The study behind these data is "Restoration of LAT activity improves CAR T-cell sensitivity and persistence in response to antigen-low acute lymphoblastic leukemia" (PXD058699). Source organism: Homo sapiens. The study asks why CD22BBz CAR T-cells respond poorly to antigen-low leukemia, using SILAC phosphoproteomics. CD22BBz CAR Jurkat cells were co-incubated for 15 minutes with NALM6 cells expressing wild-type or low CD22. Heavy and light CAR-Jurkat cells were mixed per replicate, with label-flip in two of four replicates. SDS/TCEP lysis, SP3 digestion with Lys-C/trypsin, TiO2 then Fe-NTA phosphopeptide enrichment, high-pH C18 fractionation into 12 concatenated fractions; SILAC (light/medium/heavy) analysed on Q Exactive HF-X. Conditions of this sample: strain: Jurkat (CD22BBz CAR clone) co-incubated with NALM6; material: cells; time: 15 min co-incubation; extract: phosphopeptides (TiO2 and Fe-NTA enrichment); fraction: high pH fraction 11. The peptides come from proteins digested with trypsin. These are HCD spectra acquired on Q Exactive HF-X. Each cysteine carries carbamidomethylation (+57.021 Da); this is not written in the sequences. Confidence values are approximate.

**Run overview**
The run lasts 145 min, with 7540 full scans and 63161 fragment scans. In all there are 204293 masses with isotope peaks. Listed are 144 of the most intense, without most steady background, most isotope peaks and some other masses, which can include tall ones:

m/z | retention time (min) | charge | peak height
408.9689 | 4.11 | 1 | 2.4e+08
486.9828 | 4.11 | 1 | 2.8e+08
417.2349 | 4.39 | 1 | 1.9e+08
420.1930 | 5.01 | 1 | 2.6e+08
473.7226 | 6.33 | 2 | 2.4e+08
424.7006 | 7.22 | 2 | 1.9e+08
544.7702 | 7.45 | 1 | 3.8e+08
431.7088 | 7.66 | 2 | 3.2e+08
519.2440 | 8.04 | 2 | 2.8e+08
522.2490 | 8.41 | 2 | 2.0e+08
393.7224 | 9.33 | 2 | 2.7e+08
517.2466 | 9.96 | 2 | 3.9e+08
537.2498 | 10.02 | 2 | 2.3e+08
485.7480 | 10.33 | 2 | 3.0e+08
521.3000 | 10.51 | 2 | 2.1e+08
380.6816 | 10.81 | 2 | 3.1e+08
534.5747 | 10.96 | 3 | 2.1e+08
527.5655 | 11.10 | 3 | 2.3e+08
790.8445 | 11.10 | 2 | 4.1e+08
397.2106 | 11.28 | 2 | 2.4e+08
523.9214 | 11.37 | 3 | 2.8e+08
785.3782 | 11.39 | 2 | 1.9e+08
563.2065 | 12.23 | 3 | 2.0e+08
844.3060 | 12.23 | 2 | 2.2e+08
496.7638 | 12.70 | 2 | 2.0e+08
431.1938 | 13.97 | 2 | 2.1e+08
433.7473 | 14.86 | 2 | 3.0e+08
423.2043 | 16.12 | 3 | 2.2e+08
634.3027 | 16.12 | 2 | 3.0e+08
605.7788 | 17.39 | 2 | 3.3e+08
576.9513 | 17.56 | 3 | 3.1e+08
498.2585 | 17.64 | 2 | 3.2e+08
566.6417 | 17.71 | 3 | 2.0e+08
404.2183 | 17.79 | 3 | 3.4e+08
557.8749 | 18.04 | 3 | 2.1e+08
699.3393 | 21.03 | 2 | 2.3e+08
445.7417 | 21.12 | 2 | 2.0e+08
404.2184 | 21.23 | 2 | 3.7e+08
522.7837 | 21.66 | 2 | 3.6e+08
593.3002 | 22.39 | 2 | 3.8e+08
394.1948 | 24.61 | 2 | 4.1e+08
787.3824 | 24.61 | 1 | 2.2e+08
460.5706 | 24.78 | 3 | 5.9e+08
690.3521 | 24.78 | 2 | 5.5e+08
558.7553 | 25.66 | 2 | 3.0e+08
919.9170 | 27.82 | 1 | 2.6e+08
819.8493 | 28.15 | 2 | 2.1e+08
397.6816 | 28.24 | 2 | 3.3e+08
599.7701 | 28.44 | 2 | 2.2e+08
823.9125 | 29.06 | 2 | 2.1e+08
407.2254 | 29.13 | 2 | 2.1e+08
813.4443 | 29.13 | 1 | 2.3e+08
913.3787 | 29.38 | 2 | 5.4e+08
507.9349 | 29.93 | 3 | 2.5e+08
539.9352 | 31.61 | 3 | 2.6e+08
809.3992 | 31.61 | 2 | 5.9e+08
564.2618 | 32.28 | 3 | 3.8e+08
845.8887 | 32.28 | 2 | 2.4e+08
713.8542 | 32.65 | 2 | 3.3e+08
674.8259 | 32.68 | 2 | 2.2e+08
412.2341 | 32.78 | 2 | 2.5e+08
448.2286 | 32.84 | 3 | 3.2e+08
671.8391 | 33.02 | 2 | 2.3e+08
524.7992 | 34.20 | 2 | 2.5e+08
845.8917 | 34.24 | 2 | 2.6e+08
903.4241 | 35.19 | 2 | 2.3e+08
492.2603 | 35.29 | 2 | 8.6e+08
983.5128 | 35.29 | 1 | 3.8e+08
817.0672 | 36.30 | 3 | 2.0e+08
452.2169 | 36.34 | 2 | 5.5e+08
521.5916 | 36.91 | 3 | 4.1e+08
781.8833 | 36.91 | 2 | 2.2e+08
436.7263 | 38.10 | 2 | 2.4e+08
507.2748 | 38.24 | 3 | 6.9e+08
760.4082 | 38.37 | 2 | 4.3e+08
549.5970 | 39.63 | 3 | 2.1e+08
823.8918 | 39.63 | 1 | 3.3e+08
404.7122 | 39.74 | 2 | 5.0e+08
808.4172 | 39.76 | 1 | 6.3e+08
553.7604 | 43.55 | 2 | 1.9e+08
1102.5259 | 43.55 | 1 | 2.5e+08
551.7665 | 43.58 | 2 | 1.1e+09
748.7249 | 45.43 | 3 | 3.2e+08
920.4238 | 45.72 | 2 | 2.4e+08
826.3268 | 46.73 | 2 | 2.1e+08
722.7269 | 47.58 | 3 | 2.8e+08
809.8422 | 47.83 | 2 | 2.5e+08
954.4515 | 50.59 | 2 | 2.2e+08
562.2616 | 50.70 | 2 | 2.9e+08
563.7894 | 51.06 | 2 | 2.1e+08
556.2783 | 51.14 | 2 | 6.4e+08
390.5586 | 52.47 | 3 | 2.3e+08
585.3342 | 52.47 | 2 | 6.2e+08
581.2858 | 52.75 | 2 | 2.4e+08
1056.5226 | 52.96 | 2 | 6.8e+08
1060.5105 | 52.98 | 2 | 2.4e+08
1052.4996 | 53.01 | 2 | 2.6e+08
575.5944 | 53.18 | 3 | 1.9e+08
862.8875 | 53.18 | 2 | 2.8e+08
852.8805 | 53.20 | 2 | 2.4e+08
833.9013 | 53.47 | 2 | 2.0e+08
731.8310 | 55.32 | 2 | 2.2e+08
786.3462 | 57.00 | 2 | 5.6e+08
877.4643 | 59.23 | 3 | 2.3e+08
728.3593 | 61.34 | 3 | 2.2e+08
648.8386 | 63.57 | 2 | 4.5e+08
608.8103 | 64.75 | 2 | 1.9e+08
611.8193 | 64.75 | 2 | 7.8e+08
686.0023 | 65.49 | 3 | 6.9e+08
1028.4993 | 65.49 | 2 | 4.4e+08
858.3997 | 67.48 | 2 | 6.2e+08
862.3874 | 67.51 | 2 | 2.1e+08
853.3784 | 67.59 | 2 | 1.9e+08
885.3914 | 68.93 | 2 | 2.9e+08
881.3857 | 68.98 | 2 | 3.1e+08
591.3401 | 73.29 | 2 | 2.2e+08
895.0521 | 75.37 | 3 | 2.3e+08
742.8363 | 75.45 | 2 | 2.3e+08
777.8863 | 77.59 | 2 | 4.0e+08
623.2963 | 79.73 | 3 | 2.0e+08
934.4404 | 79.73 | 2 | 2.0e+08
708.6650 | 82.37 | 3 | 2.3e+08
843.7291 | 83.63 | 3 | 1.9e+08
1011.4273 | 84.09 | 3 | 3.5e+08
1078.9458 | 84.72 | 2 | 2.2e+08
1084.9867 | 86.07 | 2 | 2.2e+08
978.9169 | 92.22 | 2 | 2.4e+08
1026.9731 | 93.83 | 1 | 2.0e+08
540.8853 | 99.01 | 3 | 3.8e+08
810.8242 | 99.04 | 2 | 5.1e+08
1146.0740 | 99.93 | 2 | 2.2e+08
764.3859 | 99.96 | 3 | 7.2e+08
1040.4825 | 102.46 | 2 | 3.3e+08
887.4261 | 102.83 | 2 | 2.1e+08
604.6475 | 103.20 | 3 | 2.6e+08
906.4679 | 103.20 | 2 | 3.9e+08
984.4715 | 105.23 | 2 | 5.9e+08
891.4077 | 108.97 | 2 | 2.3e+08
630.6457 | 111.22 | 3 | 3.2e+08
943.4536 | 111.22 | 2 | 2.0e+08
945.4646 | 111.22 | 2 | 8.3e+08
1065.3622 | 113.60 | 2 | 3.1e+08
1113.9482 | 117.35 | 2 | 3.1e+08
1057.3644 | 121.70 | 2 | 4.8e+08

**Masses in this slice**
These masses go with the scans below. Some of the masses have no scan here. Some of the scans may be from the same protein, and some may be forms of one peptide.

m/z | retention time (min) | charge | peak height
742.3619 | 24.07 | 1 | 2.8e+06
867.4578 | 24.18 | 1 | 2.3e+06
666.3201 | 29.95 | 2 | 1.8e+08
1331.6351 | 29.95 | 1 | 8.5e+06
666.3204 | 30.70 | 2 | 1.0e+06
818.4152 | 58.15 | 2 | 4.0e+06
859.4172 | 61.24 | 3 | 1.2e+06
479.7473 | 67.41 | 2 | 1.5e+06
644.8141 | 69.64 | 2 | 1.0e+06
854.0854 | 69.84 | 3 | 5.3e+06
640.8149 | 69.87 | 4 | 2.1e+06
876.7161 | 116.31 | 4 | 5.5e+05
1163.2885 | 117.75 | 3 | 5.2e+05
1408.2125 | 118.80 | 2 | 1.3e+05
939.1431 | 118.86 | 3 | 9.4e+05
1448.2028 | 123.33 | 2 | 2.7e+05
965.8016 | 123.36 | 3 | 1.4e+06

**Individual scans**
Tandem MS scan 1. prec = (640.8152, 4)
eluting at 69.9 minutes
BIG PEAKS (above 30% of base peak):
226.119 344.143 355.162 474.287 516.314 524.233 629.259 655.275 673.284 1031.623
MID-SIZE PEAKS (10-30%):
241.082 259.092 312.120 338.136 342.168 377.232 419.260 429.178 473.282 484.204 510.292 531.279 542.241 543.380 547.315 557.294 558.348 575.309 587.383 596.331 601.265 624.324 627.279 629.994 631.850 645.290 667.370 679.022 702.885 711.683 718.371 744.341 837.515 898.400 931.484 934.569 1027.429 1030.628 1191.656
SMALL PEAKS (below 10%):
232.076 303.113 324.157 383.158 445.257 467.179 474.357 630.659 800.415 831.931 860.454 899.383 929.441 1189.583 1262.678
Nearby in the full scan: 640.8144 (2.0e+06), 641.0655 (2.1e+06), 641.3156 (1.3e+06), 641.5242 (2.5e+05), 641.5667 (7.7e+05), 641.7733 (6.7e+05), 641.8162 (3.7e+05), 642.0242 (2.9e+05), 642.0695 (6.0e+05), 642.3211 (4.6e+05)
Top hit: R[Label:13C(6)]T[Phospho]PTMPQEEAAACPPHILPPEK[Label:2H(4)]
Conf.: 99%
From: Cyclin-dependent kinase 12 (CDK12, Q9NYV4)
Matched peaks: 377.232 y3 +PEK[Label:2H(4)]; 474.287 y4 +P; 837.515 y7 +HIL; 419.260 y7^2; 934.569 y8 +P; 1031.623 y9 +P; 516.314 y9^2; 1191.656 y10 +C; 596.331 y10^2; 1262.678 y11 +A; 631.850 y11^2; 667.370 y12^2 +A; 702.885 y13^2 +A; 831.931 y15^2 +EE; 629.994 y17^3 +PQ; 344.143 b2 +R[Label:13C(6)]T[Phospho]; 542.241 b4 +PT; 673.284 b5 +M; 898.400 b7 +PQ; 1027.429 b8 +E; 524.233 b4-H2O; 575.309 b5-H3PO4; 655.275 b5-H2O; 800.415 b7-H3PO4; 645.290 a5; 226.119 internal PQ; 232.076 internal AC; 241.082 internal EE-H2O; 259.092 internal EE; 303.113 internal AAC; 324.157 internal PPE; 355.162 internal PQE; 445.257 internal PPHI; 484.204 internal PQEE

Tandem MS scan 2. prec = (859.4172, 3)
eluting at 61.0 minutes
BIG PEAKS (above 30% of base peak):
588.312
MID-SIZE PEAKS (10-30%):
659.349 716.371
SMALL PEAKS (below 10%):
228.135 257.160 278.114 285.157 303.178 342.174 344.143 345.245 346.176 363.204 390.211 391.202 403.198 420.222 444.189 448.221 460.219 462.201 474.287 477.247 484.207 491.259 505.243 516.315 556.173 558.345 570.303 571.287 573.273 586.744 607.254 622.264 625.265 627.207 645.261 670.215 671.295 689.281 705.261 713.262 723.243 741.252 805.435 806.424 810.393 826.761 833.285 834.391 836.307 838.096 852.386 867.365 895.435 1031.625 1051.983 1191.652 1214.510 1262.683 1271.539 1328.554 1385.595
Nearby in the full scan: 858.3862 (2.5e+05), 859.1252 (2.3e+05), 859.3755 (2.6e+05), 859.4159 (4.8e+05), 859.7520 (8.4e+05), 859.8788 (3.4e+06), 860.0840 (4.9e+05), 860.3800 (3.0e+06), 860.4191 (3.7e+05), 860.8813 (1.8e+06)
Against scan 1, this peptide measures about 16.00 Da heavier. The peaks in common include scan 1's b2, y4, y9, y9^2, y10 and y11. Moved by the same mass: that scan's b5 to 689.281.
Top hit: R[Label:13C(6)]T[Phospho]PTM[Oxidation]PQEEAAACPPHILPPEK[Label:2H(4)]
Conf.: 85%
Also possible: R[Label:13C(6)]TPT[Phospho]M[Oxidation]PQEEAAACPPHILPPEK[Label:2H(4)], 5%
The doubt is over which residue is modified.
From: Cyclin-dependent kinase 12 (CDK12, Q9NYV4)
Matched peaks (first sequence): 474.287 y4; 1031.625 y9; 516.315 y9^2; 1191.652 y10 +C; 1262.683 y11 +A; 344.143 b2 +R[Label:13C(6)]T[Phospho]; 689.281 b5 +PTM[Oxidation]; 586.744 b9^2; 622.264 b10^2 +A; 1385.595 b12 +AA; 1051.983 b18^2; 573.273 b10-H3PO4^2; 826.761 precursor-H3PO4^3

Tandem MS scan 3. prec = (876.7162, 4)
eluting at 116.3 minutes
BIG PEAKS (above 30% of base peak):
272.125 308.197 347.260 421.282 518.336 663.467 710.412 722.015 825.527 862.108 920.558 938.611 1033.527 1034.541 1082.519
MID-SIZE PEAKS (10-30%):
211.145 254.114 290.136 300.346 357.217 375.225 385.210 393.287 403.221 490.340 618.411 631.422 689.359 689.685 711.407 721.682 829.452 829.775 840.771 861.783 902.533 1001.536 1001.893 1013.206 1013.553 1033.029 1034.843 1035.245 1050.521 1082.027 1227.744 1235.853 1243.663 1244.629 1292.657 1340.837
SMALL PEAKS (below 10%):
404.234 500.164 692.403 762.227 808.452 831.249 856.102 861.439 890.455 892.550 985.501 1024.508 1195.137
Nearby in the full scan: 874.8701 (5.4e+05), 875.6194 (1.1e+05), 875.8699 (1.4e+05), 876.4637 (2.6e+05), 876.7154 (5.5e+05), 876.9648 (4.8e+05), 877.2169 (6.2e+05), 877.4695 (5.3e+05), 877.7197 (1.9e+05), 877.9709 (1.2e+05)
Top hit: TSTLPPLPLPPLLPGDDDM[Oxidation]DS[Phospho]PK[Label:2H(4)]ETLPSK[Label:2H(4)]PVK[Label:2H(4)]
Conf.: 90%
From: Cyclin-dependent kinase 12 (CDK12, Q9NYV4)
Matched peaks: 347.260 y3 +PVK[Label:2H(4)]; 663.467 y6 +PSK[Label:2H(4)]; 618.411 y11^2; 890.455 y15^2; 1082.519 y19^2; 722.015 y19^3; 1292.657 y23^2; 862.108 y23^3; 290.136 b3 +TST; 403.221 b4 +L; 710.412 b7 +PPL; 1227.744 b12; 1033.527 y19-H3PO4^2; 1050.521 y19-CH4SO^2; 1195.137 y22-H3PO4^2; 1243.663 y23-H3PO4^2; 272.125 b3-H2O; 385.210 b4-H2O; 692.403 b7-H2O; 902.533 b9-H2O; 375.225 a4; 211.145 internal LP; 308.197 internal LPP; 421.282 internal LPPL; 500.164 internal PGDDD; 518.336 internal PPLPL; 631.422 internal PLPPLL

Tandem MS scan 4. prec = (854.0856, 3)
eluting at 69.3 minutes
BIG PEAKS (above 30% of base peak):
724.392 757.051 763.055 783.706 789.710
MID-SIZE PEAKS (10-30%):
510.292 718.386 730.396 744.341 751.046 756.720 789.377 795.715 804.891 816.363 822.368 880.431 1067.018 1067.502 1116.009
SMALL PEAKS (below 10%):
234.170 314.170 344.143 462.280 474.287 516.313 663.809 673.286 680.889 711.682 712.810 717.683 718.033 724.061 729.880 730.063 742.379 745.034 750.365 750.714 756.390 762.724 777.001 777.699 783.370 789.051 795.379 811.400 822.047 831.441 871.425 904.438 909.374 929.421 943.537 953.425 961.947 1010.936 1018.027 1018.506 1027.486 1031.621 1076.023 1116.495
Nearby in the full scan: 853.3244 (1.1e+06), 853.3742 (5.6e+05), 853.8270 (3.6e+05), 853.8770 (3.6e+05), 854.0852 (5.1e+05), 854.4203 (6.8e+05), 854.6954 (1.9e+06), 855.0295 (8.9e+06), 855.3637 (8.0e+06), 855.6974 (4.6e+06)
Same neutral mass and time as scan 1, whose b2, b5, y4, y9 and y9^2 recur. So this is probably the same peptide, although on its own this scan gives no match.
Top hit: no reliable match

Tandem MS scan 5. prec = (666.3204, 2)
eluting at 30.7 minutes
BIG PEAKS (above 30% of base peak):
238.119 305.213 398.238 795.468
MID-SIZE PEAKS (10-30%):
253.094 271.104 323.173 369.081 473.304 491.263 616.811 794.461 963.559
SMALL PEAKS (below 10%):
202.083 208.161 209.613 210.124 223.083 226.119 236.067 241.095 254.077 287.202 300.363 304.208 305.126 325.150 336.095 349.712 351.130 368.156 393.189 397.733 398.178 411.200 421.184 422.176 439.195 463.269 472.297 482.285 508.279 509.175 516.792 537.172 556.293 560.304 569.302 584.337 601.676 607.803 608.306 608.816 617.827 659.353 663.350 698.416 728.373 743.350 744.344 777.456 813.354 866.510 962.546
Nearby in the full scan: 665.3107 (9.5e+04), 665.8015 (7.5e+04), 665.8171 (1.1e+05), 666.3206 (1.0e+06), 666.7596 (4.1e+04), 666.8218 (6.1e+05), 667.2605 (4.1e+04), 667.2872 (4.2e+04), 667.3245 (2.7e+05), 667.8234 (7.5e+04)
Top hit: NSS[Phospho]PAPPQPAPGK[Label:2H(4)]
Conf.: 98%
From: Cyclin-dependent kinase 12 (CDK12, Q9NYV4)
Matched peaks: 208.161 y2 +GK[Label:2H(4)]; 305.213 y3 +P; 473.304 y5 +PA; 698.416 y7 +PQ; 349.712 y7^2; 795.468 y8 +P; 398.238 y8^2; 866.510 y9 +A; 963.559 y10 +P; 482.285 y10^2; 202.083 b2 +NS; 369.081 b3 +S[Phospho]; 537.172 b5 +PA; 287.202 y3-H2O; 584.337 y6-NH3; 516.792 y11-H3PO4^2; 271.104 b3-H3PO4; 368.156 b4-H3PO4; 439.195 b5-H3PO4; 509.175 a5; 226.119 internal PQ; 323.173 internal PPQ; 336.095 internal S[Phospho]PA; 491.263 internal PAPPQ

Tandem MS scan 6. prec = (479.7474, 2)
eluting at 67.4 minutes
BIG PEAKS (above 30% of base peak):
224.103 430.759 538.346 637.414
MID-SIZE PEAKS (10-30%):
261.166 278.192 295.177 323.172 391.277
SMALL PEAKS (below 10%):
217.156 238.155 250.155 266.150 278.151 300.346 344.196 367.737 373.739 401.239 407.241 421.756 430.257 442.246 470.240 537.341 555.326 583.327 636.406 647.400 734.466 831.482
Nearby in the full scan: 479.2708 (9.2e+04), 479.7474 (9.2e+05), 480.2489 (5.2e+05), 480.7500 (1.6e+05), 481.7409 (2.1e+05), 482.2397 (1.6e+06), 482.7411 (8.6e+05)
Top hit: GS[Phospho]PVFLPR[Label:13C(6)]
Conf.: 99%
From: Cyclin-dependent kinase 12 (CDK12, Q9NYV4)
Matched peaks: 278.192 y2 +PR[Label:13C(6)]; 391.277 y3 +L; 538.346 y4 +F; 637.414 y5 +V; 734.466 y6 +P; 367.737 y6^2; 261.166 y2-NH3; 224.103 b3-H3PO4; 323.172 b4-H3PO4; 470.240 b5-H3PO4; 583.327 b6-H3PO4; 430.759 precursor-H3PO4^2; 344.196 internal PVF

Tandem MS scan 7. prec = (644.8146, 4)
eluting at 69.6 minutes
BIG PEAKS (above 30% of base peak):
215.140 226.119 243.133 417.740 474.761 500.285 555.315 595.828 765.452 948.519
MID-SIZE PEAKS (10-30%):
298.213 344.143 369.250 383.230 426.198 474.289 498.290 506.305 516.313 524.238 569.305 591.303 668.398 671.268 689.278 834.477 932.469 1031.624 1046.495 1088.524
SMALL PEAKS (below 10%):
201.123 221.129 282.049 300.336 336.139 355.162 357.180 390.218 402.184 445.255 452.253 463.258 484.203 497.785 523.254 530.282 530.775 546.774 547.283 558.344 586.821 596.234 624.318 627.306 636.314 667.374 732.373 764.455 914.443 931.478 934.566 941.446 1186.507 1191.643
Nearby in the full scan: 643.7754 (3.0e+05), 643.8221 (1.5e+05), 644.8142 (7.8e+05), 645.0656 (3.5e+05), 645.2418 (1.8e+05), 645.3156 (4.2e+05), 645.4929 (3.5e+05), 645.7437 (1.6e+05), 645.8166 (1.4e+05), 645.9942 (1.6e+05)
The same neutral mass as scan 2, at another charge, but 9 min later. Recurring here: that scan's b2, b5, y4, y9, y9^2 and y10.
Top hit: R[Label:13C(6)]T[Phospho]PTM[Oxidation]PQEEAAACPPHILPPEK[Label:2H(4)]
Conf.: 85%
From: Cyclin-dependent kinase 12 (CDK12, Q9NYV4)
Matched peaks: 474.289 y4; 934.566 y8; 1031.624 y9 +P; 516.313 y9^2; 1191.643 y10 +C; 667.374 y12^2 +AA; 344.143 b2 +R[Label:13C(6)]T[Phospho]; 689.278 b5 +PTM[Oxidation]; 524.238 b4-H2O; 591.303 b5-H3PO4; 671.268 b5-H2O; 336.139 b5-H2O^2

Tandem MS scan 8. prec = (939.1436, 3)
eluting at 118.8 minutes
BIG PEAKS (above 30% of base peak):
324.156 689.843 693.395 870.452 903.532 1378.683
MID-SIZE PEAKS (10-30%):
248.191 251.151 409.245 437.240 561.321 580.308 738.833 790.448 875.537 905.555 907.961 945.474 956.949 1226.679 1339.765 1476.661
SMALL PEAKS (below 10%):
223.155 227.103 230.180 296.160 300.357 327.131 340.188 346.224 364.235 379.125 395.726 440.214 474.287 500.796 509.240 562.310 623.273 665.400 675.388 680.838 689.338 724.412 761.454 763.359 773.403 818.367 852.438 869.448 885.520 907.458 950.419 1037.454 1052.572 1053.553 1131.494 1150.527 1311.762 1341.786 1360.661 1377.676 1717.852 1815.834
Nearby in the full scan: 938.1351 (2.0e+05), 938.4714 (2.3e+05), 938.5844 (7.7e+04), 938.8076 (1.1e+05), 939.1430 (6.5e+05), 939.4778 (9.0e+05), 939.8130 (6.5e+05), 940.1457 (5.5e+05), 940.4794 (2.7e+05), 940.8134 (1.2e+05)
Top hit: HLLTDLPLPPELPGGDLS[Phospho]PPDSPEPK[Label:2H(4)]
Conf.: 99%
From: Cyclin-dependent kinase 12 (CDK12, Q9NYV4)
Matched peaks: 248.191 y2 +PK[Label:2H(4)]; 474.287 y4 +PE; 561.321 y5 +S; 773.403 y7 +PD; 870.452 y8 +P; 1037.454 y9 +S[Phospho]; 1150.527 y10 +L; 1476.661 y14; 738.833 y14^2; 1815.834 y17 +PEL; 956.949 y18^2 +P; 251.151 b2 +HL; 364.235 b3 +L; 580.308 b5 +TD; 693.395 b6 +L; 790.448 b7 +P; 395.726 b7^2; 903.532 b8 +L; 500.796 b9^2 +P; 1226.679 b11 +PE; 1339.765 b12 +L; 230.180 y2-H2O; 852.438 y8-H2O; 1378.683 y14-H3PO4; 689.843 y14-H3PO4^2; 1717.852 y17-H3PO4; 907.961 y18-H3PO4^2; 346.224 b3-H2O; 675.388 b6-H2O; 885.520 b8-H2O; 223.155 a2; 665.400 a6; 875.537 a8; 1311.762 a12; 227.103 internal PE; 324.156 internal PPE; 327.131 internal PGGD; 340.188 internal PEL; 437.240 internal LPPE; 440.214 internal PGGDL

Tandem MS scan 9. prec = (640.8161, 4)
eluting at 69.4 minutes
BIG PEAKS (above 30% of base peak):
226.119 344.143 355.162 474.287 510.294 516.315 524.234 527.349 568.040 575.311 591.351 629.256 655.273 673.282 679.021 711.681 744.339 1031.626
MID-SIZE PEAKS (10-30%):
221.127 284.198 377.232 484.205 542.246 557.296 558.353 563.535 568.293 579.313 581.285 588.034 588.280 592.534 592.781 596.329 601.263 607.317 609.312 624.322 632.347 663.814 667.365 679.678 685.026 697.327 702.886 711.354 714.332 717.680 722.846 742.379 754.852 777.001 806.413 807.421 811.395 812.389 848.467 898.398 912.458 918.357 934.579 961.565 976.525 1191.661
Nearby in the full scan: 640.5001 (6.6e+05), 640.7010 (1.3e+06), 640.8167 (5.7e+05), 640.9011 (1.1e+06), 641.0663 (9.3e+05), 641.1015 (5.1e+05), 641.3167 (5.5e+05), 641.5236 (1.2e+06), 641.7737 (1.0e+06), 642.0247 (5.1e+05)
Same precursor as scan 1 and at about the same time. Recurring here: scan 1's y4, y8, y9, y9^2, y10, y10^2, y12^2 and y13^2.
Top hit: R[Label:13C(6)]T[Phospho]PTMPQEEAAACPPHILPPEK[Label:2H(4)]
Conf.: 99%
From: Cyclin-dependent kinase 12 (CDK12, Q9NYV4)
Matched peaks: 377.232 y3 +PEK[Label:2H(4)]; 474.287 y4 +P; 934.579 y8; 1031.626 y9 +P; 516.315 y9^2; 1191.661 y10 +C; 596.329 y10^2; 667.365 y12^2 +AA; 702.886 y13^2 +A; 344.143 b2 +R[Label:13C(6)]T[Phospho]; 542.246 b4 +PT; 673.282 b5 +M; 898.398 b7 +PQ; 524.234 b4-H2O; 575.311 b5-H3PO4; 655.273 b5-H2O; 355.162 internal PQE; 484.205 internal PQEE

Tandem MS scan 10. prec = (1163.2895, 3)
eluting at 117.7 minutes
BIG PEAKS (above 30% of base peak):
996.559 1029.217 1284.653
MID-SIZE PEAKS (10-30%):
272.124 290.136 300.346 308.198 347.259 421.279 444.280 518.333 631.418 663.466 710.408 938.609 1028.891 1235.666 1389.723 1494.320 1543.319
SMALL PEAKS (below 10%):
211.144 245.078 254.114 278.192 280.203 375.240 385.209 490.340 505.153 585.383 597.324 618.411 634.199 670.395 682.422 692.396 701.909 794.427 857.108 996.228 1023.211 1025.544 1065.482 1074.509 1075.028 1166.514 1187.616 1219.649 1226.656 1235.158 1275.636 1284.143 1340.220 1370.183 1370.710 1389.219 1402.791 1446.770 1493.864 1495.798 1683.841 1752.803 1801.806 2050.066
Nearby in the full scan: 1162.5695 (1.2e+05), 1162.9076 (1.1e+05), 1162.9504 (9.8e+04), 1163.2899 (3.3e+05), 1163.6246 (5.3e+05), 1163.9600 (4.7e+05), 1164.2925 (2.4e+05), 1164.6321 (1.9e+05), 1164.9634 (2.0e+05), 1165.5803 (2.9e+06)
Compared with scan 3, the neutral mass is about 15.99 Da lighter. The peaks in common include scan 3's b3, b7, y3, y6 and y11^2. Shifted by that mass, divided by the ion's charge: that scan's y19^2 to 1074.509, y23^2 to 1284.653.
Top hit: TSTLPPLPLPPLLPGDDDMDS[Phospho]PK[Label:2H(4)]ETLPSK[Label:2H(4)]PVK[Label:2H(4)]
Conf.: 85%
From: Cyclin-dependent kinase 12 (CDK12, Q9NYV4)
Matched peaks: 347.259 y3 +PVK[Label:2H(4)]; 663.466 y6 +PSK[Label:2H(4)]; 618.411 y11^2; 1402.791 y12 +S[Phospho]; 701.909 y12^2; 1074.509 y19^2; 1187.616 y21^2 +LL; 1284.653 y23^2 +PP; 1389.723 y25^2 +PL; 1543.319 y28^2 +PPL; 290.136 b3 +TST; 597.324 b6 +LPP; 710.408 b7 +L; 2050.066 y19-H3PO4; 1025.544 y19-H3PO4^2; 1235.666 y23-H3PO4^2; 1275.636 y23-H2O^2; 1494.320 y28-H3PO4^2; 272.124 b3-H2O; 385.209 b4-H2O; 692.396 b7-H2O; 308.198 internal LPP; 421.279 internal LPPL; 518.333 internal PPLPL; 631.418 internal PLPPLL

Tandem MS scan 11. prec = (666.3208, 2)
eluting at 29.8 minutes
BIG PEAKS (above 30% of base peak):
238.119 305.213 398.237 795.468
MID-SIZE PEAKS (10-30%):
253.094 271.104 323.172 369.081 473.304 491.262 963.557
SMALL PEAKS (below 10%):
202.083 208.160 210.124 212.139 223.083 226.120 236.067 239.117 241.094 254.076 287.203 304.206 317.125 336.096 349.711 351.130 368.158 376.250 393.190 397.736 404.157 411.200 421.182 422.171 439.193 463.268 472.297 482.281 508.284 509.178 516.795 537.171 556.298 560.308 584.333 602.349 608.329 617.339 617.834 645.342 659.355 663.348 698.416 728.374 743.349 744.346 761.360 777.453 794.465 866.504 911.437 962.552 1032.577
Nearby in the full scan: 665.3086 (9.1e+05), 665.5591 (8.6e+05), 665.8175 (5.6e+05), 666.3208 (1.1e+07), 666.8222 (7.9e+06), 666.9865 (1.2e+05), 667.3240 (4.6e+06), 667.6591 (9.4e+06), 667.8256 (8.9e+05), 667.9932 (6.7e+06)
The same precursor as scan 5. Recurring here: that scan's y5, y7, y7^2, y8, y8^2, y9, y10 and y10^2.
Top hit: NSS[Phospho]PAPPQPAPGK[Label:2H(4)]
Conf.: 99%
From: Cyclin-dependent kinase 12 (CDK12, Q9NYV4)
Matched peaks: 208.160 y2 +GK[Label:2H(4)]; 305.213 y3 +P; 376.250 y4 +A; 473.304 y5 +P; 698.416 y7 +PQ; 349.711 y7^2; 795.468 y8 +P; 398.237 y8^2; 866.504 y9 +A; 963.557 y10 +P; 482.281 y10^2; 202.083 b2 +NS; 369.081 b3 +S[Phospho]; 537.171 b5 +PA; 287.203 y3-H2O; 584.333 y6-NH3; 1032.577 y11-H3PO4; 516.795 y11-H3PO4^2; 560.308 y12-H3PO4^2; 271.104 b3-H3PO4; 368.158 b4-H3PO4; 439.193 b5-H3PO4; 761.360 b8-H3PO4; 509.178 a5; 226.120 internal PQ; 323.172 internal PPQ; 336.096 internal S[Phospho]PA; 491.262 internal PAPPQ

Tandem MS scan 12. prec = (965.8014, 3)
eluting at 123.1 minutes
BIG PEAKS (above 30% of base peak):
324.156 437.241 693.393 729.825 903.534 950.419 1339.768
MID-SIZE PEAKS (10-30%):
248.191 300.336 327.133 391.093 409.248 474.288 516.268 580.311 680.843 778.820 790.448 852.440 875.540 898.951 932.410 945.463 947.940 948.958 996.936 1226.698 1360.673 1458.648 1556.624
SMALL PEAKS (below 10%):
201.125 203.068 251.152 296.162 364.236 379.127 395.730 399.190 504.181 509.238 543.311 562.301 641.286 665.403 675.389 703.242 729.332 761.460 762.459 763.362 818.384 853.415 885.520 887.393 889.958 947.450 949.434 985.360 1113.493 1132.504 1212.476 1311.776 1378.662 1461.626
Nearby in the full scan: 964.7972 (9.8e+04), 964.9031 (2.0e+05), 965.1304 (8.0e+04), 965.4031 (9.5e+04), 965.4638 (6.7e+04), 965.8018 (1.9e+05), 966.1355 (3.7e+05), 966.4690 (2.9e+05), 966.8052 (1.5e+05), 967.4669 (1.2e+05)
Against scan 8, the neutral mass is about 79.97 Da heavier. Recurring here: that scan's b5, b6, b7, b7^2, b8, b12, y2 and y4. Shifted by that mass, divided by the ion's charge: that scan's y5 to 641.286, y8 to 950.419, y14 to 1556.624, y14^2 to 778.820, y18^2 to 996.936.
Top hit: HLLTDLPLPPELPGGDLS[Phospho]PPDS[Phospho]PEPK[Label:2H(4)]
Conf.: 99%
From: Cyclin-dependent kinase 12 (CDK12, Q9NYV4)
Matched peaks: 248.191 y2 +PK[Label:2H(4)]; 474.288 y4 +PE; 641.286 y5 +S[Phospho]; 950.419 y8 +PPD; 1556.624 y14; 778.820 y14^2; 996.936 y18^2; 251.152 b2 +HL; 364.236 b3 +L; 580.311 b5 +TD; 693.393 b6 +L; 790.448 b7 +P; 395.730 b7^2; 903.534 b8 +L; 1339.768 b12; 543.311 y5-H3PO4; 852.440 y8-H3PO4; 932.410 y8-H2O; 1458.648 y14-H3PO4; 729.825 y14-H3PO4^2; 947.940 y18-H3PO4^2; 562.301 b5-H2O; 675.389 b6-H2O; 885.520 b8-H2O; 665.403 a6; 762.459 a7; 875.540 a8; 1311.776 a12; 324.156 internal PPE; 327.133 internal PGGD; 437.241 internal LPPE

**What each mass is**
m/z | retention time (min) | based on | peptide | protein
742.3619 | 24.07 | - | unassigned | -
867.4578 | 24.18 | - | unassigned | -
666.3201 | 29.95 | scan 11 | NSS[Phospho]PAPPQPAPGK[Label:2H(4)] | CDK12
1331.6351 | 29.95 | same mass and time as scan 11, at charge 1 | NSS[Phospho]PAPPQPAPGK[Label:2H(4)] | CDK12
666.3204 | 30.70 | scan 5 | NSS[Phospho]PAPPQPAPGK[Label:2H(4)] | CDK12
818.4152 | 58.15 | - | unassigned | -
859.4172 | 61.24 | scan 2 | R[Label:13C(6)]T[Phospho]PTM[Oxidation]PQEEAAACPPHILPPEK[Label:2H(4)] (site uncertain) | CDK12
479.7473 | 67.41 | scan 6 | GS[Phospho]PVFLPR[Label:13C(6)] | CDK12
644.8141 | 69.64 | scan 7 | R[Label:13C(6)]T[Phospho]PTM[Oxidation]PQEEAAACPPHILPPEK[Label:2H(4)] | CDK12
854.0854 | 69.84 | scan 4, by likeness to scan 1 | R[Label:13C(6)]T[Phospho]PTMPQEEAAACPPHILPPEK[Label:2H(4)] | CDK12
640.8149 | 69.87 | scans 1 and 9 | R[Label:13C(6)]T[Phospho]PTMPQEEAAACPPHILPPEK[Label:2H(4)] | CDK12
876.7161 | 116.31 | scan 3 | TSTLPPLPLPPLLPGDDDM[Oxidation]DS[Phospho]PK[Label:2H(4)]ETLPSK[Label:2H(4)]PVK[Label:2H(4)] | CDK12
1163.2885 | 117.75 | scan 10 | TSTLPPLPLPPLLPGDDDMDS[Phospho]PK[Label:2H(4)]ETLPSK[Label:2H(4)]PVK[Label:2H(4)] | CDK12
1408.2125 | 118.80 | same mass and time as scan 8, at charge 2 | HLLTDLPLPPELPGGDLS[Phospho]PPDSPEPK[Label:2H(4)] | CDK12
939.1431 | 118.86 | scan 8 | HLLTDLPLPPELPGGDLS[Phospho]PPDSPEPK[Label:2H(4)] | CDK12
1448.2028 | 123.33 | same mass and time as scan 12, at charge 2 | HLLTDLPLPPELPGGDLS[Phospho]PPDS[Phospho]PEPK[Label:2H(4)] | CDK12
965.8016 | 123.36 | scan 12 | HLLTDLPLPPELPGGDLS[Phospho]PPDS[Phospho]PEPK[Label:2H(4)] | CDK12

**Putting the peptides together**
- Scans 1, 2, 3, 5, 6, 7, 8, 9, 10, 11 and 12: 5 peptides of Cyclin-dependent kinase 12 (CDK12, Q9NYV4). These scans cover residues 422-429, 624-655, 664-689, 1081-1093 and 1243-1264 of its 1490 residues.